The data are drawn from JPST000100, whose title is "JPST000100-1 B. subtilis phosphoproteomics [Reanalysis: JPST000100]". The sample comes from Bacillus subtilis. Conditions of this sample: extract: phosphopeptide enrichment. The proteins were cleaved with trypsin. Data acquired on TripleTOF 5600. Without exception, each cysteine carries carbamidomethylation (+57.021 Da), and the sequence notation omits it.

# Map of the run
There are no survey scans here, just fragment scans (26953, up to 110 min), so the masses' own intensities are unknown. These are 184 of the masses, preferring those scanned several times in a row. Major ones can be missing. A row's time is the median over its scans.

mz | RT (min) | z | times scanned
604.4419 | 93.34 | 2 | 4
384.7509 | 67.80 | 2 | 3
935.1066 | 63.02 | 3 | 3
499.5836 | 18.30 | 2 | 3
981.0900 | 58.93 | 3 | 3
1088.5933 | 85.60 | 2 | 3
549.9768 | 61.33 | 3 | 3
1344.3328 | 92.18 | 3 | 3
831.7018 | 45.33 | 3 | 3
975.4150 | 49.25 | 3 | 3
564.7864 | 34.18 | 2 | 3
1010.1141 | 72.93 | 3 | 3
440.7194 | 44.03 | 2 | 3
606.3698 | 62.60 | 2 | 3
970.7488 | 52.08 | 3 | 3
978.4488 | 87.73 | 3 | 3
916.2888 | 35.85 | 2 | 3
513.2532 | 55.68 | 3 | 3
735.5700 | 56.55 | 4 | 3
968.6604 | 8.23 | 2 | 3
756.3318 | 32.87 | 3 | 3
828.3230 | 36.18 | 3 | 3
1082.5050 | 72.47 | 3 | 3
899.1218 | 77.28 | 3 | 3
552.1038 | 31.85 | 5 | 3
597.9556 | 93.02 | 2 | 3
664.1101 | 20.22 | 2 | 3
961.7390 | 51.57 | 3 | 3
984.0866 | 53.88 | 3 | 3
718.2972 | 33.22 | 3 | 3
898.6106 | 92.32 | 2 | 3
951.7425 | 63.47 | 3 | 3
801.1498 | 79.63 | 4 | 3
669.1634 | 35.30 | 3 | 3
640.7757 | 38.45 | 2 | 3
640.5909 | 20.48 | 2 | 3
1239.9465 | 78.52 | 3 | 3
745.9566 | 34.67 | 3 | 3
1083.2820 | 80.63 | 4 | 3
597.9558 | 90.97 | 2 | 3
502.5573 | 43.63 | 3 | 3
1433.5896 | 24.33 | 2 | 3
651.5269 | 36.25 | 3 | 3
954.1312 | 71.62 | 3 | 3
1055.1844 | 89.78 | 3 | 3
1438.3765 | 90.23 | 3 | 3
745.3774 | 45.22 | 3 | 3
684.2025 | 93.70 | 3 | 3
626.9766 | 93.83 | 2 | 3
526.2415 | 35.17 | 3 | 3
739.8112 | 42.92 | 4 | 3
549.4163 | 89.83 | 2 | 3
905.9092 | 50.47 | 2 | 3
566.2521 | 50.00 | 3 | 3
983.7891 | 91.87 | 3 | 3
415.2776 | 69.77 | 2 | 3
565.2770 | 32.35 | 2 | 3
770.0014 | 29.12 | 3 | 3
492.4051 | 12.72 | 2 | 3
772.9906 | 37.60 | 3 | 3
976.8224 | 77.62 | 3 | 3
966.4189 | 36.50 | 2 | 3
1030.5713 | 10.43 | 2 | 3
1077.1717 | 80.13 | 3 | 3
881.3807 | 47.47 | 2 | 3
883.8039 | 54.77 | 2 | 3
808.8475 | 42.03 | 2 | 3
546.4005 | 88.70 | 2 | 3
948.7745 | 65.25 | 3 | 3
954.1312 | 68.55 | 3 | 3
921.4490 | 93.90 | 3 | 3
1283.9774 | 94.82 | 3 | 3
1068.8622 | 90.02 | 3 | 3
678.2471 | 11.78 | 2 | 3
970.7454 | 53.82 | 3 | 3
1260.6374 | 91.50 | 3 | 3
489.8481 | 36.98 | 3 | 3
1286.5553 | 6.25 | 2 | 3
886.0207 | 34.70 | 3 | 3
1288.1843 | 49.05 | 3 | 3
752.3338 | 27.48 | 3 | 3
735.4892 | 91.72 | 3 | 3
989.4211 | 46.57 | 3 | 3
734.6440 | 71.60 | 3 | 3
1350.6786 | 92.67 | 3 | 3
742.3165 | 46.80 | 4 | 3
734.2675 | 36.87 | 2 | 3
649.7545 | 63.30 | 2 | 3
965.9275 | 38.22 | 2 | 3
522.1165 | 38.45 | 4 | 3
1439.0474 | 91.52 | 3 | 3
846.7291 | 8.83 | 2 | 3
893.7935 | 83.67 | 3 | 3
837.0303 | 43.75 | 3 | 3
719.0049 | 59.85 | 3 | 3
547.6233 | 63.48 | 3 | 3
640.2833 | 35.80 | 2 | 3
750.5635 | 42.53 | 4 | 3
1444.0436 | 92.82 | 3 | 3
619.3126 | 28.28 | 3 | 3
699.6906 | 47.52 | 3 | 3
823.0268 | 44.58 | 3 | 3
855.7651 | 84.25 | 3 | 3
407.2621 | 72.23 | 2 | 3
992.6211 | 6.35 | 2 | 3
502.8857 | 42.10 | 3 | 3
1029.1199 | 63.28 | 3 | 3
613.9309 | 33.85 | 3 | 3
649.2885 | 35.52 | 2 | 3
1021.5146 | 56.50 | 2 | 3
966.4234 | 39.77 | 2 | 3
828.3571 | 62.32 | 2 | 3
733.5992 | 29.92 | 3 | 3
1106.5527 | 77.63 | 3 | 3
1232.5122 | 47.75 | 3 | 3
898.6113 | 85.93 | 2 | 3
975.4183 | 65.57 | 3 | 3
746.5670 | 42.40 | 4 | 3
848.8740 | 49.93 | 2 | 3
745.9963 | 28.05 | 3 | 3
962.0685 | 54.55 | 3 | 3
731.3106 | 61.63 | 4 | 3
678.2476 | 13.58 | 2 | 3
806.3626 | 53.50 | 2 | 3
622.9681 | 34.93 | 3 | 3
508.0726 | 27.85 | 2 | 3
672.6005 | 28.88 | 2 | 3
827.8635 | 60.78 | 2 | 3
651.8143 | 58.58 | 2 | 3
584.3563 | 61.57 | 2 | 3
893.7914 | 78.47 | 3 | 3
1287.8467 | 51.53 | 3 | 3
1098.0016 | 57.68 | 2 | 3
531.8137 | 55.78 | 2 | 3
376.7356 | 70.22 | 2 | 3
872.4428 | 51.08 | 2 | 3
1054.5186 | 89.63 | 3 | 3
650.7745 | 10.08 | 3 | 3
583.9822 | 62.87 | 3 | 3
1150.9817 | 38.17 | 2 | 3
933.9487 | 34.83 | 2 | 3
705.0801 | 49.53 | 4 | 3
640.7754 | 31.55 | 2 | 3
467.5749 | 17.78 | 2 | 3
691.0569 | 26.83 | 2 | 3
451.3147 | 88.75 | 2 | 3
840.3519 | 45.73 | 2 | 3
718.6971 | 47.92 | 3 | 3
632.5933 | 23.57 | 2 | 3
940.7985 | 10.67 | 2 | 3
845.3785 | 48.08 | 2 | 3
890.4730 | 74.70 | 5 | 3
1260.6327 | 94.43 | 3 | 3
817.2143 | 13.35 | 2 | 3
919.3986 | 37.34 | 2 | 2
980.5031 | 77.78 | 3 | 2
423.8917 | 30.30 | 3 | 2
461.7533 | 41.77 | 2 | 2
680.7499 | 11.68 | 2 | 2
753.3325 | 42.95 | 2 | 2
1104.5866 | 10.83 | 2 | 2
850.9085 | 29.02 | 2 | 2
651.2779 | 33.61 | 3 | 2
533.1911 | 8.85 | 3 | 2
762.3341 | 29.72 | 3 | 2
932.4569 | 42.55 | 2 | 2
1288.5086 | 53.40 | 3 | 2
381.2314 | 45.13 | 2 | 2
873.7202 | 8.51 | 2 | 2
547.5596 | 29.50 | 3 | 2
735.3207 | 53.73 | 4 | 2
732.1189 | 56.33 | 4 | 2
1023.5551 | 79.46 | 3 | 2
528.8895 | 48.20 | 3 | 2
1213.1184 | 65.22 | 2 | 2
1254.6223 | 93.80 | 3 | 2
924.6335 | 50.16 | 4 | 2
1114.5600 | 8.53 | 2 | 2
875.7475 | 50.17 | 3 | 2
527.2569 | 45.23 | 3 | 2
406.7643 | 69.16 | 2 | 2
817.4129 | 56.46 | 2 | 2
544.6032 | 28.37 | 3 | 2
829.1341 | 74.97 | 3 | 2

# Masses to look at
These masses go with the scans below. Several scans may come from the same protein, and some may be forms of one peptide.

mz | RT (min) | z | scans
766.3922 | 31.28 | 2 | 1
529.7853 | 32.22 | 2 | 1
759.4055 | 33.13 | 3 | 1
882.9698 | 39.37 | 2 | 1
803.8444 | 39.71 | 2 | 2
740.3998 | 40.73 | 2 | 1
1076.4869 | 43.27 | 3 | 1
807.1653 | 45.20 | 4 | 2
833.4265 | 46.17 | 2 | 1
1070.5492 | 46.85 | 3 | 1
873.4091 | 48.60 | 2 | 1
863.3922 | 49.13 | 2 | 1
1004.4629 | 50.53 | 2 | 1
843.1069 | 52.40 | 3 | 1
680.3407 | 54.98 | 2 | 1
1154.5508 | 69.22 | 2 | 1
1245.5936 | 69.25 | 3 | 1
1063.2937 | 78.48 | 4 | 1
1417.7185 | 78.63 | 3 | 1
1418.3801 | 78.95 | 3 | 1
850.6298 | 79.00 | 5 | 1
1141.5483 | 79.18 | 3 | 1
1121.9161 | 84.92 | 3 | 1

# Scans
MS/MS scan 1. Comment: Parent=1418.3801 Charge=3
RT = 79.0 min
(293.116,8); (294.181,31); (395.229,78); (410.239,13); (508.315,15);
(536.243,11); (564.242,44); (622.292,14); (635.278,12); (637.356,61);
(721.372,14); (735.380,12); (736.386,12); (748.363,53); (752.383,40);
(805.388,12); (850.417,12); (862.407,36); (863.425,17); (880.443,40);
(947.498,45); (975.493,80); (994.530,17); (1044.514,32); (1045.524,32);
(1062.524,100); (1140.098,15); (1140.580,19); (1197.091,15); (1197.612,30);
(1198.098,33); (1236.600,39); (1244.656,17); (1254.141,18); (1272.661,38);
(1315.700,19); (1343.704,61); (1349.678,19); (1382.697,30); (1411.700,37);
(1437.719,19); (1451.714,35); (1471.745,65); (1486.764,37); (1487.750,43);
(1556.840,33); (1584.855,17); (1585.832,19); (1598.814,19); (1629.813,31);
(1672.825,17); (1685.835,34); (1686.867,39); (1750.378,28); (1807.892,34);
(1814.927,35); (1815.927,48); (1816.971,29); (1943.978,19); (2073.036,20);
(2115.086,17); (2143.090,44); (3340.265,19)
Best hit: DRYEAIGGISPLAKITEEQAHN[+0.9840]LEQHLNEIQDEITFK at M+2
ID confidence: 0.60
Lower-ranked matches: DRYEAIGGISPLAKITEEQAHNLEQ[+0.9840]HLNEIQDEITFK at M+2 (confidence 0.20)
Protein: a variant or close relative of Coproporphyrin III ferrochelatase (cpfC, P32396), if the peptide is right
Ion assignments for the leading candidate: 293.116: internal YE, 294.181: y2, 395.229: y3, 508.315: y4, 536.243: a4, 564.242: b4, 635.278: b5, 637.356: y5, 748.363: b6, 752.383: y6, 805.388: b7, 862.407: b8, 863.425: y7-NH3, 880.443: y7, 947.498: a9, 975.493: b9, 1044.514: b10-H2O, 1045.524: b10-H2O isotope, 1062.524: b10, 1140.580: b21 2+, 1198.098: b22 2+, 1236.600: y10, 1272.661: b12, 1315.700: a13, 1343.704: b13, 1349.678: y11, 1411.700: p-H2O 3+, 1451.714: b26 2+, 1486.764: y12, 1584.855: b15, 1629.813: b29 2+, 1686.867: y29-NH3 2+, 1750.378: b31 2+, 1807.892: b32 2+, 2143.090: b20

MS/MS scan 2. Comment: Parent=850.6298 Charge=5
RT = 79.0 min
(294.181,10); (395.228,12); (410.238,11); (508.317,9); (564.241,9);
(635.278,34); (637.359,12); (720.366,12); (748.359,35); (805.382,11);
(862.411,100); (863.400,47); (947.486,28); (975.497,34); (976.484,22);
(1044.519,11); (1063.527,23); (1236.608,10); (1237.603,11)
Best hit: DRYEAIGGISPLAQITEQQAHNLEQHLNEIQDEITFK
ID confidence: 0.90
Protein: Coproporphyrin III ferrochelatase (cpfC, P32396)
Ion assignments: 294.181: y2, 395.228: y3, 410.238: internal PLAQ, 508.317: y4, 564.241: b4, 635.278: b5, 637.359: y5, 720.366: a6, 748.359: b6, 805.382: b7, 862.411: b8, 975.497: b9, 976.484: y8-NH3, 1044.519: b10-H2O, 1236.608: y10, 1237.603: y10 isotope

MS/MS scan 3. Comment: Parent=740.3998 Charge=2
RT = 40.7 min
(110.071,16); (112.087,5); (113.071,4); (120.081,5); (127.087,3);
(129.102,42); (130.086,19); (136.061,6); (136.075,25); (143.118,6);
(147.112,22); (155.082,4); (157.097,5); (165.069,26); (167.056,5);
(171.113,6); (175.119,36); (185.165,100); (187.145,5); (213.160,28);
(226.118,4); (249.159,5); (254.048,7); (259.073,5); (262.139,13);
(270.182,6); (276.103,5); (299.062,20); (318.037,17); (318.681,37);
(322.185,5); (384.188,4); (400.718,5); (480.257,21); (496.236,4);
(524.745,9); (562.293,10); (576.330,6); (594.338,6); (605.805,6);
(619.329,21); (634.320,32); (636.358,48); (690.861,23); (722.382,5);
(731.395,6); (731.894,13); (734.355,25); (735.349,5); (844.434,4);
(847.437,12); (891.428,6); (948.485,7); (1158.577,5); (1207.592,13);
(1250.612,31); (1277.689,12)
Best hit: VIGSGTTLDSARFR
ID confidence: 0.99
Protein: L-lactate dehydrogenase (ldh, P13714)
Ion assignments: 112.087: R-NH3 immonium, 120.081: F immonium, 143.118: internal IG-CO, 171.113: internal IG, 175.119: y1, 185.165: a2, 213.160: b2, 270.182: b3, 322.185: y2, 562.293: y10 2+, 605.805: y11 2+, 619.329: y5-NH3, 634.320: y12 2+, 636.358: y5, 690.861: y13 2+, 731.395: p-H2O 2+, 731.894: p-NH3 2+, 734.355: y6-NH3, 844.434: b9, 847.437: y7-NH3, 948.485: y8-NH3, 1250.612: y12-NH3

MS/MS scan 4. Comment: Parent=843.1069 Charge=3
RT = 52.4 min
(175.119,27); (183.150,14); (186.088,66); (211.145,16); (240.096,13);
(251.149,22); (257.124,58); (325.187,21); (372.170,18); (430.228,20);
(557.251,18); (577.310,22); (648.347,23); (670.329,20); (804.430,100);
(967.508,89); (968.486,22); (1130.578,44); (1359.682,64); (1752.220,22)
Best hit: NAAYHIIEKKGATYYGVAMSLAR
ID confidence: 0.99
Protein: L-lactate dehydrogenase (ldh, P13714)
Ion assignments: 175.119: y1, 186.088: b2, 240.096: b3-NH3, 251.149: internal HI, 257.124: b3, 557.251: b5, 577.310: y5, 648.347: y6, 670.329: b6, 804.430: y8, 967.508: y9, 1130.578: y10, 1359.682: y13

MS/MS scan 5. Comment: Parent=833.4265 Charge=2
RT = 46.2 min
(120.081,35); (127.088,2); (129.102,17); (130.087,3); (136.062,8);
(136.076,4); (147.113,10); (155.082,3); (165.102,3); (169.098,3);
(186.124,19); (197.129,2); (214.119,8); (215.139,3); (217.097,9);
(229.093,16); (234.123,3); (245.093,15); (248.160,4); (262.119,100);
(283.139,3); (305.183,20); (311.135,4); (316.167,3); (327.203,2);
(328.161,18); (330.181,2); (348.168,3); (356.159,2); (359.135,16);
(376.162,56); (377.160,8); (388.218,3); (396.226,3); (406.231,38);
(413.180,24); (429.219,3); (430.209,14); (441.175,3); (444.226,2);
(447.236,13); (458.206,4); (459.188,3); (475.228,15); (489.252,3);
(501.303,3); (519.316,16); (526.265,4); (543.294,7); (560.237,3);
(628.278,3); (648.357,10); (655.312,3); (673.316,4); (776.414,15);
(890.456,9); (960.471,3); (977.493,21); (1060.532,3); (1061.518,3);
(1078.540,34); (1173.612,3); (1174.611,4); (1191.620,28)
Best hit: FNNVLTSNGAEITGTK
ID confidence: 0.99
Protein: Small ribosomal subunit protein bS6 (rpsF, P21468)
Ion assignments: 120.081: F immonium, 129.102: y1-H2O, 130.087: y1-NH3, 147.113: y1, 186.124: internal NV-CO, 197.129: internal LT-H2O, 214.119: internal NV, 215.139: internal LT, 229.093: internal NN, 234.123: a2, 245.093: b2-NH3, 248.160: y2, 262.119: b2, 305.183: y3, 327.203: internal NVL, 328.161: internal NNV, 348.168: a3, 359.135: b3-NH3, 376.162: b3, 388.218: y4-H2O, 406.231: y4, 447.236: a4, 458.206: b4-NH3, 475.228: b4, 489.252: y10 2+, 501.303: y5-H2O, 519.316: y5, 648.357: y6, 776.414: y8, 890.456: y9, 960.471: y10-NH3, 977.493: y10, 1060.532: y11-H2O, 1061.518: y11-NH3, 1078.540: y11, 1173.612: y12-H2O, 1174.611: y12-NH3, 1191.620: y12

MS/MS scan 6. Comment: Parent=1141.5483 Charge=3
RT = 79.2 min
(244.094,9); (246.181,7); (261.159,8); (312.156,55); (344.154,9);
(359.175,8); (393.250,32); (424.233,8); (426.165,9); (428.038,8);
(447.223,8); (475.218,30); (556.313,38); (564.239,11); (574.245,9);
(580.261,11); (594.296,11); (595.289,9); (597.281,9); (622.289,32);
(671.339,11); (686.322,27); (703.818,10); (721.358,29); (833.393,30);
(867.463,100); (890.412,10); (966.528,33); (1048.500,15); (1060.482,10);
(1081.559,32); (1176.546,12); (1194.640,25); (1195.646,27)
Best hit: INHSYAFGGTQM[+15.9949]TVDTVENFLDVPVDYFVK
ID confidence: 0.90
Protein: Polyisoprenyl-teichoic acid--peptidoglycan teichoic acid transferase TagU (tagU, Q02115)
Ion assignments: 244.094: internal EN, 246.181: y2, 261.159: internal FL, 312.156: internal DVP, 344.154: internal GGTQ, 393.250: y3, 426.165: internal DYF, 475.218: internal PVDY, 556.313: y4, 580.261: b11-NH3 2+, 597.281: b5-H2O, 622.289: internal PVDYF, 671.339: y5, 686.322: b6, 703.818: b13-H2O 2+, 721.358: internal PVDYFV, 833.393: b7, 867.463: y7, 890.412: b8, 966.528: y8, 1081.559: y9, 1176.546: b11, 1194.640: y10, 1195.646: y10 isotope

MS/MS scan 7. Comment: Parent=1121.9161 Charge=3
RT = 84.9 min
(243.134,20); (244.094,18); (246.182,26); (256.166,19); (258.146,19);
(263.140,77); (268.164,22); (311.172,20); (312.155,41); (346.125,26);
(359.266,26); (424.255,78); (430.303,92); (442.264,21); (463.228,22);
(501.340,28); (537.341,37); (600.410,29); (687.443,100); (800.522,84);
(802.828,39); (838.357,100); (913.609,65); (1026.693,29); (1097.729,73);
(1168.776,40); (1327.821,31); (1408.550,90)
Best hit: TEDDSENSGSSALDITAMVLSAAAIILSVAALVK at M+1
ID confidence: 0.90
Protein: Copper-binding protein CutI (cutI, P94431)
Ion assignments: 244.094: internal EN, 246.182: y2, 256.166: internal AAI, 258.146: internal SVA, 346.125: b3, 359.266: y3, 430.303: y4, 501.340: y5, 600.410: y6, 687.443: y7, 800.522: y8, 913.609: y9, 1026.693: y10, 1097.729: y11, 1168.776: y12, 1408.550: b14

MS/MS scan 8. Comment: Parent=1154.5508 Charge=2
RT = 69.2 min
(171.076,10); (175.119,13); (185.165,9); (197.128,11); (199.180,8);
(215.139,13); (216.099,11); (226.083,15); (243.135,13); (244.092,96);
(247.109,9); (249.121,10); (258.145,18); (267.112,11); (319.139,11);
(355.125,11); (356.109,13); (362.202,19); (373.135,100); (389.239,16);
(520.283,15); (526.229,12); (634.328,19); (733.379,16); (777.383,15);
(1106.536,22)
Best hit: NEEIGVGFNAATGEWVNMIEK
ID confidence: 0.90
Protein: Chaperonin GroEL (groEL, P28598)
Ion assignments: 215.139: internal EI-CO, 216.099: a2, 226.083: b2-H2O, 243.135: internal EI, 244.092: b2, 258.145: y2-H2O, 319.139: internal GFN, 355.125: b3-H2O, 356.109: b3-NH3, 373.135: b3, 389.239: y3, 520.283: y4, 634.328: y5, 733.379: y6

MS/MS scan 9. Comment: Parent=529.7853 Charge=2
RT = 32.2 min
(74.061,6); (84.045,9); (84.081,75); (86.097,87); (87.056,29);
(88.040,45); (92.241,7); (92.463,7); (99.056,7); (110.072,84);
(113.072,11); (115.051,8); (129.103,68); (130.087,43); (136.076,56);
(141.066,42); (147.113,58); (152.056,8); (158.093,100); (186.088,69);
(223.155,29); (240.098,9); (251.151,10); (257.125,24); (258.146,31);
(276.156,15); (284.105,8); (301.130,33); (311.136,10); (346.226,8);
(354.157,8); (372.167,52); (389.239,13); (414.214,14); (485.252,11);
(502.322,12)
Best hit: NAAYHIIEK
ID confidence: 0.99
Protein: L-lactate dehydrogenase (ldh, P13714)
Ion assignments: 84.045: E-H2O immonium, 84.081: K-NH3 immonium, 86.097: L/I immonium, 87.056: a1, 110.072: H immonium, 129.103: y1-H2O, 130.087: y1-NH3, 136.076: Y immonium, 147.113: y1, 158.093: a2, 186.088: b2, 223.155: internal HI-CO, 240.098: b3-NH3, 251.151: internal HI, 257.125: b3, 258.146: y2-H2O, 276.156: y2, 301.130: internal YH, 372.167: internal AYH, 389.239: y3, 414.214: internal YHI, 485.252: internal AYHI, 502.322: y4

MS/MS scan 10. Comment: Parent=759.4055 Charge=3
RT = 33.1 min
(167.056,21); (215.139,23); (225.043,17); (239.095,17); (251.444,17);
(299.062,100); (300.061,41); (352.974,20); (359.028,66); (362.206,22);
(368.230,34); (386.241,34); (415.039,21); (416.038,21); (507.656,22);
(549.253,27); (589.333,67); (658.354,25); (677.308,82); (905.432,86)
Best hit: ASKVVVTKENTTIVEGAGETDK
ID confidence: 0.60
Protein: Chaperonin GroEL (groEL, P28598), if the peptide is right
Ion assignments: 368.230: b4-H2O, 386.241: b4, 549.253: y5, 677.308: y7, 905.432: y9

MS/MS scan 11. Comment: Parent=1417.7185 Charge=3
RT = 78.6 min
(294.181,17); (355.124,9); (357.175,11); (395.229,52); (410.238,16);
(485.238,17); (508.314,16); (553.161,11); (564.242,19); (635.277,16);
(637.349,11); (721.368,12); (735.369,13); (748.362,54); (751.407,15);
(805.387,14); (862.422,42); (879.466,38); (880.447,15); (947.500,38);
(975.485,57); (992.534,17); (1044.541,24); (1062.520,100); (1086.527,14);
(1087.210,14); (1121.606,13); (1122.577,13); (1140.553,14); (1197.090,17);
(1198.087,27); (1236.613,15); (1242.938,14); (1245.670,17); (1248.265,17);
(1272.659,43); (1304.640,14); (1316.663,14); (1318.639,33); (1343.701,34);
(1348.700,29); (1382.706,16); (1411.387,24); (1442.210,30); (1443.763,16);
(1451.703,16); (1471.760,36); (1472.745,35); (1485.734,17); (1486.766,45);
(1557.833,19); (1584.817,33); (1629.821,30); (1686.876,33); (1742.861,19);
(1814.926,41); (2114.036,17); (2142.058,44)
Best hit: DRYEAIGGISPLAQITEQQAHNLEQHLNEIQDEITFK at M+2
ID confidence: 0.95
Protein: Coproporphyrin III ferrochelatase (cpfC, P32396)
Ion assignments: 294.181: y2, 357.175: internal NLE, 395.229: y3, 410.238: internal PLAQ, 485.238: internal NLEQ, 508.314: y4, 564.242: b4, 635.277: b5, 637.349: y5, 735.369: y6-NH3, 748.362: b6, 805.387: b7, 862.422: b8, 880.447: y7, 947.500: a9, 975.485: b9, 1062.520: b10, 1122.577: y9, 1197.090: b22 2+, 1236.613: y10, 1272.659: b12, 1343.701: b13, 1411.387: p-NH3 3+, 1442.210: b26-NH3 2+, 1443.763: a14, 1471.760: b14, 1486.766: y12, 1584.817: b15, 1742.861: y31-NH3 2+, 1814.926: b17, 2142.058: b20

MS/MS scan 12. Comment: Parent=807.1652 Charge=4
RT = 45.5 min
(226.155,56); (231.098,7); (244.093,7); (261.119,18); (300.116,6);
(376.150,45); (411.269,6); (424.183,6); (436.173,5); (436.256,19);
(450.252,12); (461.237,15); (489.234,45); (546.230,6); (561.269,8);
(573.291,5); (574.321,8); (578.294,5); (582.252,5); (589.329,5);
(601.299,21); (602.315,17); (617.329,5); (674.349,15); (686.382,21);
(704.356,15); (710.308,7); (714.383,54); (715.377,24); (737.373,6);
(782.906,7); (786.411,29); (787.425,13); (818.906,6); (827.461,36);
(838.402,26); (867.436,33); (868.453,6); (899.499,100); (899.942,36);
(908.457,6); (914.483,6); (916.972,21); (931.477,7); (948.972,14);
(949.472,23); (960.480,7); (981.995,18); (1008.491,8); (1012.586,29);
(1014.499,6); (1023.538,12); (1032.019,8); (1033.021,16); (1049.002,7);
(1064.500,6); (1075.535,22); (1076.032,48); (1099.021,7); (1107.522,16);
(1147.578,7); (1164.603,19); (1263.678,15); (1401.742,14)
Best hit: GKPKPDYLISTEVSM[+15.9949]YHVRAVKQGTYNQ
ID confidence: 0.99
Protein: Heme-degrading monooxygenase HmoA (hmoA, O31534)
Ion assignments: 244.093: y2-NH3, 261.119: y2, 376.150: internal PDY, 411.269: b4, 424.183: y3, 450.252: b8 2+, 489.234: internal PDYL, 582.252: y5, 601.299: internal PKPDY, 602.315: internal PDYLI, 710.308: y6, 714.383: internal PKPDYL, 786.411: b7, 838.402: y7, 899.499: b8, 916.972: y16-CH4SO 2+, 948.972: y16 2+, 949.472: y16 2+ isotope, 981.995: b17 2+, 1012.586: b9, 1075.535: y19-CH4SO 2+, 1076.032: y19-CH4SO 2+ isotope, 1099.021: y19-NH3 2+, 1107.522: y19 2+, 1147.578: y10-NH3, 1164.603: y10, 1263.678: y11, 1401.742: b25 2+

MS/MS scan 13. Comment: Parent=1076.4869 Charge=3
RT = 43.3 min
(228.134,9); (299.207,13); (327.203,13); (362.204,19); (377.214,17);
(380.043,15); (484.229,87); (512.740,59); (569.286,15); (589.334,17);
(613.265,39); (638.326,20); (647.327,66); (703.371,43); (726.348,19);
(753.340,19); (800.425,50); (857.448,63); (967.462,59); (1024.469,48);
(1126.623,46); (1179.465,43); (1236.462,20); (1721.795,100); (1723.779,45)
Best hit: no reliable match

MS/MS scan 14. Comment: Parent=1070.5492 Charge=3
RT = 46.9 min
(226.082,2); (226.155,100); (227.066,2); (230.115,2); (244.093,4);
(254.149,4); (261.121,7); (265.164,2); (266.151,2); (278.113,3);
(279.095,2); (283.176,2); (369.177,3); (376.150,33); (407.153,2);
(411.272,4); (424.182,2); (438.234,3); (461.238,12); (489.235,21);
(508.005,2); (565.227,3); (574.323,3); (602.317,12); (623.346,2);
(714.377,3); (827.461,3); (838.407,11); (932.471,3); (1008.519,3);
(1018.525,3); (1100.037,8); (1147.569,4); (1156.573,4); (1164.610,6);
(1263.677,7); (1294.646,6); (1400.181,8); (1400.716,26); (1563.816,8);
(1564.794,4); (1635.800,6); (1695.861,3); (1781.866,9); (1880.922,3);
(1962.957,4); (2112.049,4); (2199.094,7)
Relative to scan 12, this peptide measures about 16.01 Da lighter. Recurring here: scan 12's b4, y2, y3, y7, y10 and y11.
Best hit: GKPKPDYLISTEVSMYHVRAVKQGTYNQ
ID confidence: 0.90
Protein: Heme-degrading monooxygenase HmoA (hmoA, O31534)
Ion assignments: 244.093: y2-NH3, 261.121: y2, 265.164: b3-H2O, 266.151: b3-NH3, 283.176: b3, 376.150: internal PDY, 407.153: y3-NH3, 411.272: b4, 424.182: y3, 438.234: internal PKPD, 489.235: internal PDYL, 565.227: y5-NH3, 602.317: internal PDYLI, 623.346: b6, 714.377: internal PKPDYL, 838.407: y7, 932.471: y16-NH3 2+, 1008.519: y9, 1147.569: y10-NH3, 1164.610: y10, 1263.677: y11, 1400.181: y24 2+, 1400.716: y12, 1563.816: y13, 1781.866: y15, 1880.922: y16

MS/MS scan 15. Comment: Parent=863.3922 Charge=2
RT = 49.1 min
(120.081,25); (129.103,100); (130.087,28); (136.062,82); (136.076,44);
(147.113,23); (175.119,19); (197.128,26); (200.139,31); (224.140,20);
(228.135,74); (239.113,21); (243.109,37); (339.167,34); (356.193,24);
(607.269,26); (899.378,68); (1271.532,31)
Best hit: INQVDAWYESEESR
ID confidence: 0.90
Protein: Menaquinol:cytochrome c reductase iron-sulfur subunit (qcrA, P46911)
Ion assignments: 136.076: Y immonium, 175.119: y1, 200.139: a2, 228.135: b2, 243.109: internal NQ, 339.167: b3-NH3, 356.193: b3, 607.269: y5, 899.378: y7

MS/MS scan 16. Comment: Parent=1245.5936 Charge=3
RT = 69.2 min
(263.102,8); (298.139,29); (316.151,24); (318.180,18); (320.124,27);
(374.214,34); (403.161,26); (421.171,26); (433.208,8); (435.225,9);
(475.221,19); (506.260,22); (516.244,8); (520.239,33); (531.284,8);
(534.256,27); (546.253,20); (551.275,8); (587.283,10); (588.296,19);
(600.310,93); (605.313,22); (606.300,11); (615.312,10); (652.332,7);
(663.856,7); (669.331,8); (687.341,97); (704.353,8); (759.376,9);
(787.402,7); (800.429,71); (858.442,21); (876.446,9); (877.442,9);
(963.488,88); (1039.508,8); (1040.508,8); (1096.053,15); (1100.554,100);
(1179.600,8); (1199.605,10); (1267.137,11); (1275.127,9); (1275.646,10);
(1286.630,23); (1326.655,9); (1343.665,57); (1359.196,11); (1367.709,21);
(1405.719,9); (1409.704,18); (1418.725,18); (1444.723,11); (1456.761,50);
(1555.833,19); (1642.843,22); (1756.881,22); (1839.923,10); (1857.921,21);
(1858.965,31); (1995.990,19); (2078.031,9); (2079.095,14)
Best hit: VTDFGIATALS[+79.9663]STTIT[+79.9663]HTNSVLGSVHYLSPEQAR at M+1
ID confidence: 0.25
Lower-ranked matches: VTDFGIATALSS[+79.9663]TTIT[+79.9663]HTNSVLGSVHYLSPEQAR at M+1 (confidence 0.25); VTDFGIATALSST[+79.9663]TIT[+79.9663]HTNSVLGSVHYLSPEQAR at M+1 (confidence 0.15); VTDFGIATALSSTT[+79.9663]IT[+79.9663]HTNSVLGSVHYLSPEQAR at M+1 (confidence 0.15)
Protein: Serine/threonine-protein kinase PrkC (prkC, O34507), if the peptide is right
Ion assignments for the leading candidate: 263.102: internal DF, 298.139: b3-H2O, 316.151: b3, 318.180: internal FGI, 320.124: internal DFG, 374.214: y3, 421.171: internal TDFG, 433.208: internal DFGI, 520.239: b5, 600.310: y5, 615.312: b6-H2O, 669.331: y6-H2O, 687.341: y6, 704.353: b7, 787.402: b8-H2O, 800.429: y7, 858.442: b9-H2O, 876.446: b9, 877.442: b9 isotope, 963.488: y8, 1039.508: y19-H3PO4 2+, 1096.053: y20-H3PO4 2+, 1100.554: y9, 1199.605: y10, 1286.630: y11, 1326.655: y12-NH3, 1343.665: y12, 1456.761: y13, 1555.833: y14, 1642.843: y15, 1756.881: y16, 1839.923: y17-H2O, 1857.921: y17, 2078.031: y19-H3PO4

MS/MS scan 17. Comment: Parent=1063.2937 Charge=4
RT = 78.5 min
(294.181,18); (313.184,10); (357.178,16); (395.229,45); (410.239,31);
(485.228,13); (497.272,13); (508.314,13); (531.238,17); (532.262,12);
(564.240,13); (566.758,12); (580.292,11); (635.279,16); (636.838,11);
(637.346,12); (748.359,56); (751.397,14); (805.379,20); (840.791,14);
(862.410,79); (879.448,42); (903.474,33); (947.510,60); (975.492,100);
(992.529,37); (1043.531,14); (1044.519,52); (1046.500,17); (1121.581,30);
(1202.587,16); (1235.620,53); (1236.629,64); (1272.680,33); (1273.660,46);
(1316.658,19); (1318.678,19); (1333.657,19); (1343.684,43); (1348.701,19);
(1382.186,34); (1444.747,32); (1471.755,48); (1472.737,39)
Best hit: DRYEAIGGISPLAKITEEQAHNLEQHLNEIQDEITFK
ID confidence: 0.95
Protein: a variant or close relative of Coproporphyrin III ferrochelatase (cpfC, P32396)
Ion assignments: 294.181: y2, 357.178: internal NLE, 395.229: y3, 497.272: y8 2+, 508.314: y4, 564.240: b4, 580.292: b11 2+, 635.279: b5, 636.838: b12 2+, 637.346: y5, 748.359: b6, 805.379: b7, 862.410: b8, 879.448: b24 3+, 975.492: b9, 1043.531: b28 3+, 1044.519: b10-H2O, 1236.629: y10, 1272.680: b12, 1318.678: b24 2+, 1333.657: y22 2+, 1343.684: b13

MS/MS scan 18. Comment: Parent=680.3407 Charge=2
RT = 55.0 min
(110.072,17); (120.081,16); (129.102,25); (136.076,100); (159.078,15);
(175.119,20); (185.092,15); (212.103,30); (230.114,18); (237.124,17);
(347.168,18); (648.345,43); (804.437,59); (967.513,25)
Compared with scan 4, this peptide measures about 1167.63 Da lighter. The peaks in common include that scan's y1, y6, y8 and y9.
Best hit: GATYYGVAMSLAR
ID confidence: 0.90
Protein: L-lactate dehydrogenase (ldh, P13714)
Ion assignments: 136.076: Y immonium, 175.119: y1, 212.103: b3-H2O, 230.114: b3, 648.345: y6, 804.437: y8, 967.513: y9

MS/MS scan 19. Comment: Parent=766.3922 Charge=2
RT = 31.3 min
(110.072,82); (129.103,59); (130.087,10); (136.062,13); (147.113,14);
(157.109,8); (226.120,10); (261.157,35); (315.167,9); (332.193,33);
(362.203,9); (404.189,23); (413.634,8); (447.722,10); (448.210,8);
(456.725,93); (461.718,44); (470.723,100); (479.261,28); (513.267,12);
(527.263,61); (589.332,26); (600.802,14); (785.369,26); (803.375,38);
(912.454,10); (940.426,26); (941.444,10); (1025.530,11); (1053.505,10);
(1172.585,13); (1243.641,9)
Best hit: RSHAYTSHLFANK
ID confidence: 0.99
Protein: Large ribosomal subunit protein bL35 (rpmI, P55874)
Ion assignments: 110.072: H immonium, 129.103: y1-H2O, 130.087: y1-NH3, 147.113: y1, 261.157: y2, 315.167: y3-NH3, 332.193: y3, 461.718: b8-H2O 2+, 470.723: b8 2+, 479.261: y4, 527.263: b9 2+, 600.802: b10 2+, 785.369: b7-H2O, 803.375: b7, 940.426: b8, 1025.530: a9, 1053.505: b9

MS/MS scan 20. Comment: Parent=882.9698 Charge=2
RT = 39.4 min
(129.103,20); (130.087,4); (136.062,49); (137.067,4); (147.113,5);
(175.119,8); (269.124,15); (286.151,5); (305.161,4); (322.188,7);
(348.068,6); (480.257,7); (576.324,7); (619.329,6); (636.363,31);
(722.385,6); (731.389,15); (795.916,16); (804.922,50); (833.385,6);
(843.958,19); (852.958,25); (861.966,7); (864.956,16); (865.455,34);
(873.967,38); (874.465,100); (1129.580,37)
Against scan 3, the neutral mass is about 285.14 Da heavier. The peaks in common include scan 3's y1, y2 and y5. Moved by the same mass: scan 3's b9 to 1129.580 (b11 here).
Best hit: ERVIGSGTTLDSARFR
ID confidence: 0.80
Protein: L-lactate dehydrogenase (ldh, P13714), if the peptide is right
Ion assignments: 175.119: y1, 269.124: b2-NH3, 286.151: b2, 305.161: y2-NH3, 322.188: y2, 619.329: y5-NH3, 636.363: y5, 722.385: b14 2+, 731.389: y14-H2O 2+, 795.916: b15 2+, 873.967: p-H2O 2+, 874.465: p-NH3 2+, 1129.580: b11

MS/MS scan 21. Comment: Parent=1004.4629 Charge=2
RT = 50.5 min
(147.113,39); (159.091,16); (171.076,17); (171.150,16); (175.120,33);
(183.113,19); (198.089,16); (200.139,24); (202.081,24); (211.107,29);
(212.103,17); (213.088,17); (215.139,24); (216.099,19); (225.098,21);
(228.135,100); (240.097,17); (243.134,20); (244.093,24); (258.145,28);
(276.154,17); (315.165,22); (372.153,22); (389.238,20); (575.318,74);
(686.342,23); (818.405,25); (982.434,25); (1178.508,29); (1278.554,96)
Best hit: LNSSTNLTEDDDQWLEK
ID confidence: 0.99
Protein: Cysteine--tRNA ligase (cysS, Q06752)
Ion assignments: 147.113: y1, 159.091: W immonium, 198.089: internal TN-H2O, 200.139: a2, 202.081: internal NS, 211.107: b2-NH3, 215.139: internal LT, 216.099: internal TN, 228.135: b2, 243.134: internal LE, 244.093: internal DQ, 258.145: y2-H2O, 276.154: y2, 315.165: b3, 389.238: y3, 575.318: y4, 686.342: y5-NH3, 818.405: y6, 1278.554: y10

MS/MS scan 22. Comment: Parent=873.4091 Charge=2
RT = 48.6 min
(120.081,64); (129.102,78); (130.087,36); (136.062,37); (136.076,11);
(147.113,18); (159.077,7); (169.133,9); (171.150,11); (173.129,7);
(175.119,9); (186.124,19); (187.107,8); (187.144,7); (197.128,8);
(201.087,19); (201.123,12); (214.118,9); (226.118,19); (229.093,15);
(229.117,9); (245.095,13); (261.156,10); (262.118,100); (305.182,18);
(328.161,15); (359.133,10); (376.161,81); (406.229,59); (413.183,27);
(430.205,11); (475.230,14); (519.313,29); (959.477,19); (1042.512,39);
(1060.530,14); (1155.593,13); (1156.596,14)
Relative to scan 5, the neutral mass is about 79.97 Da heavier. Shared peaks include scan 5's b2, b3, b4, y1, y3, y4 and y5.
Best hit: FNNVLTS[+79.9663]NGAEITGTK
ID confidence: 0.90
Lower-ranked matches: FNNVLT[+79.9663]SNGAEITGTK (confidence 0.05)
Protein: Small ribosomal subunit protein bS6 (rpsF, P21468)
Ion assignments for the leading candidate: 120.081: F immonium, 129.102: y1-H2O, 130.087: y1-NH3, 147.113: y1, 159.077: internal TG, 186.124: internal NV-CO, 201.087: internal AE, 214.118: internal NV, 229.093: internal NN, 245.095: b2-NH3, 262.118: b2, 305.182: y3, 328.161: internal NNV, 359.133: b3-NH3, 376.161: b3, 406.229: y4, 475.230: b4, 519.313: y5, 959.477: y10-H3PO4, 1060.530: y11-H3PO4

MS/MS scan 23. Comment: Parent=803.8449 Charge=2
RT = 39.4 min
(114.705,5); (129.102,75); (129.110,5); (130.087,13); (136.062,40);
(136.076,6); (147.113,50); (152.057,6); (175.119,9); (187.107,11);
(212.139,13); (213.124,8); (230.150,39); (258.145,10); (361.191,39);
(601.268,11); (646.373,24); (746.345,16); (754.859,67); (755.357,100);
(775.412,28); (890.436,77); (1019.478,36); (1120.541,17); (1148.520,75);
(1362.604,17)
Best hit: RFTIQEDEEMT[+79.9663]K
ID confidence: 0.99
Protein: Serine/threonine-protein kinase PrkC (prkC, O34507)
Ion assignments: 129.102: y1-H2O, 130.087: y1-NH3, 147.113: y1, 230.150: y2-H3PO4, 361.191: y3-H3PO4, 646.373: b5, 754.859: p-H3PO4 2+, 755.357: p-H3PO4 2+ isotope, 775.412: b6, 890.436: b7, 1019.478: b8, 1148.520: b9, 1362.604: b11-H3PO4

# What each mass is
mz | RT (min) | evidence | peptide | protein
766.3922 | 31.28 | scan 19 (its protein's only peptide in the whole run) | RSHAYTSHLFANK | rpmI (rests on one peptide)
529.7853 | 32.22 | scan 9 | NAAYHIIEK | ldh
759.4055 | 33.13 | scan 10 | ASKVVVTKENTTIVEGAGETDK (uncertain) | groEL, if the peptide is right
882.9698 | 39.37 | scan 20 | ERVIGSGTTLDSARFR (uncertain) | ldh, if the peptide is right
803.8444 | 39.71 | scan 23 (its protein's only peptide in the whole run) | RFTIQEDEEMT[+79.9663]K | prkC (rests on one peptide)
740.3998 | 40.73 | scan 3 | VIGSGTTLDSARFR | ldh
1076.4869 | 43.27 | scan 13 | not assigned | -
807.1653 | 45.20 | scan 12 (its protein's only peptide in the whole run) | GKPKPDYLISTEVSM[+15.9949]YHVRAVKQGTYNQ | hmoA (rests on one peptide)
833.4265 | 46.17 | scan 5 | FNNVLTSNGAEITGTK | rpsF
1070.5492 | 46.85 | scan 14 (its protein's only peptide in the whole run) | GKPKPDYLISTEVSMYHVRAVKQGTYNQ | hmoA (rests on one peptide)
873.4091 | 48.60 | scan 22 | FNNVLTS[+79.9663]NGAEITGTK (site uncertain) | rpsF
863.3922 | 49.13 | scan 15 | INQVDAWYESEESR | qcrA
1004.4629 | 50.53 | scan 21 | LNSSTNLTEDDDQWLEK | cysS
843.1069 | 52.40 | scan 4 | NAAYHIIEKKGATYYGVAMSLAR | ldh
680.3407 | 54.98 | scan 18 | GATYYGVAMSLAR | ldh
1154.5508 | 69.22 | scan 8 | NEEIGVGFNAATGEWVNMIEK | groEL
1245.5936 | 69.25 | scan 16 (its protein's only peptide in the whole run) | VTDFGIATALS[+79.9663]STTIT[+79.9663]HTNSVLGSVHYLSPEQAR at M+1 (only a guess) | prkC, if the peptide is right (rests on one peptide)
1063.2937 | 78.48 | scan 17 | DRYEAIGGISPLAKITEEQAHNLEQHLNEIQDEITFK | a variant or close relative of cpfC
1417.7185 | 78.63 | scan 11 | DRYEAIGGISPLAQITEQQAHNLEQHLNEIQDEITFK at M+2 | cpfC
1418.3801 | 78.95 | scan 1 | DRYEAIGGISPLAKITEEQAHN[+0.9840]LEQHLNEIQDEITFK at M+2 (uncertain) | a variant or close relative of cpfC, if the peptide is right
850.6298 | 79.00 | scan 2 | DRYEAIGGISPLAQITEQQAHNLEQHLNEIQDEITFK | cpfC
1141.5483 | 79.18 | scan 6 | INHSYAFGGTQM[+15.9949]TVDTVENFLDVPVDYFVK | tagU
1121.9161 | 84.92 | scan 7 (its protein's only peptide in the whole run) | TEDDSENSGSSALDITAMVLSAAAIILSVAALVK at M+1 | cutI (rests on one peptide)

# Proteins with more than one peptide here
- Scans 2, 11 and 17: 2 peptides of Coproporphyrin III ferrochelatase (cpfC, P32396) or of its close relatives. Scan 1 may belong here too.
- Scans 3, 4, 9 and 18: 4 peptides of L-lactate dehydrogenase (ldh, P13714). These scans cover residues 143-156 and 220-242 of its 320 residues. Scan 20 may belong here too.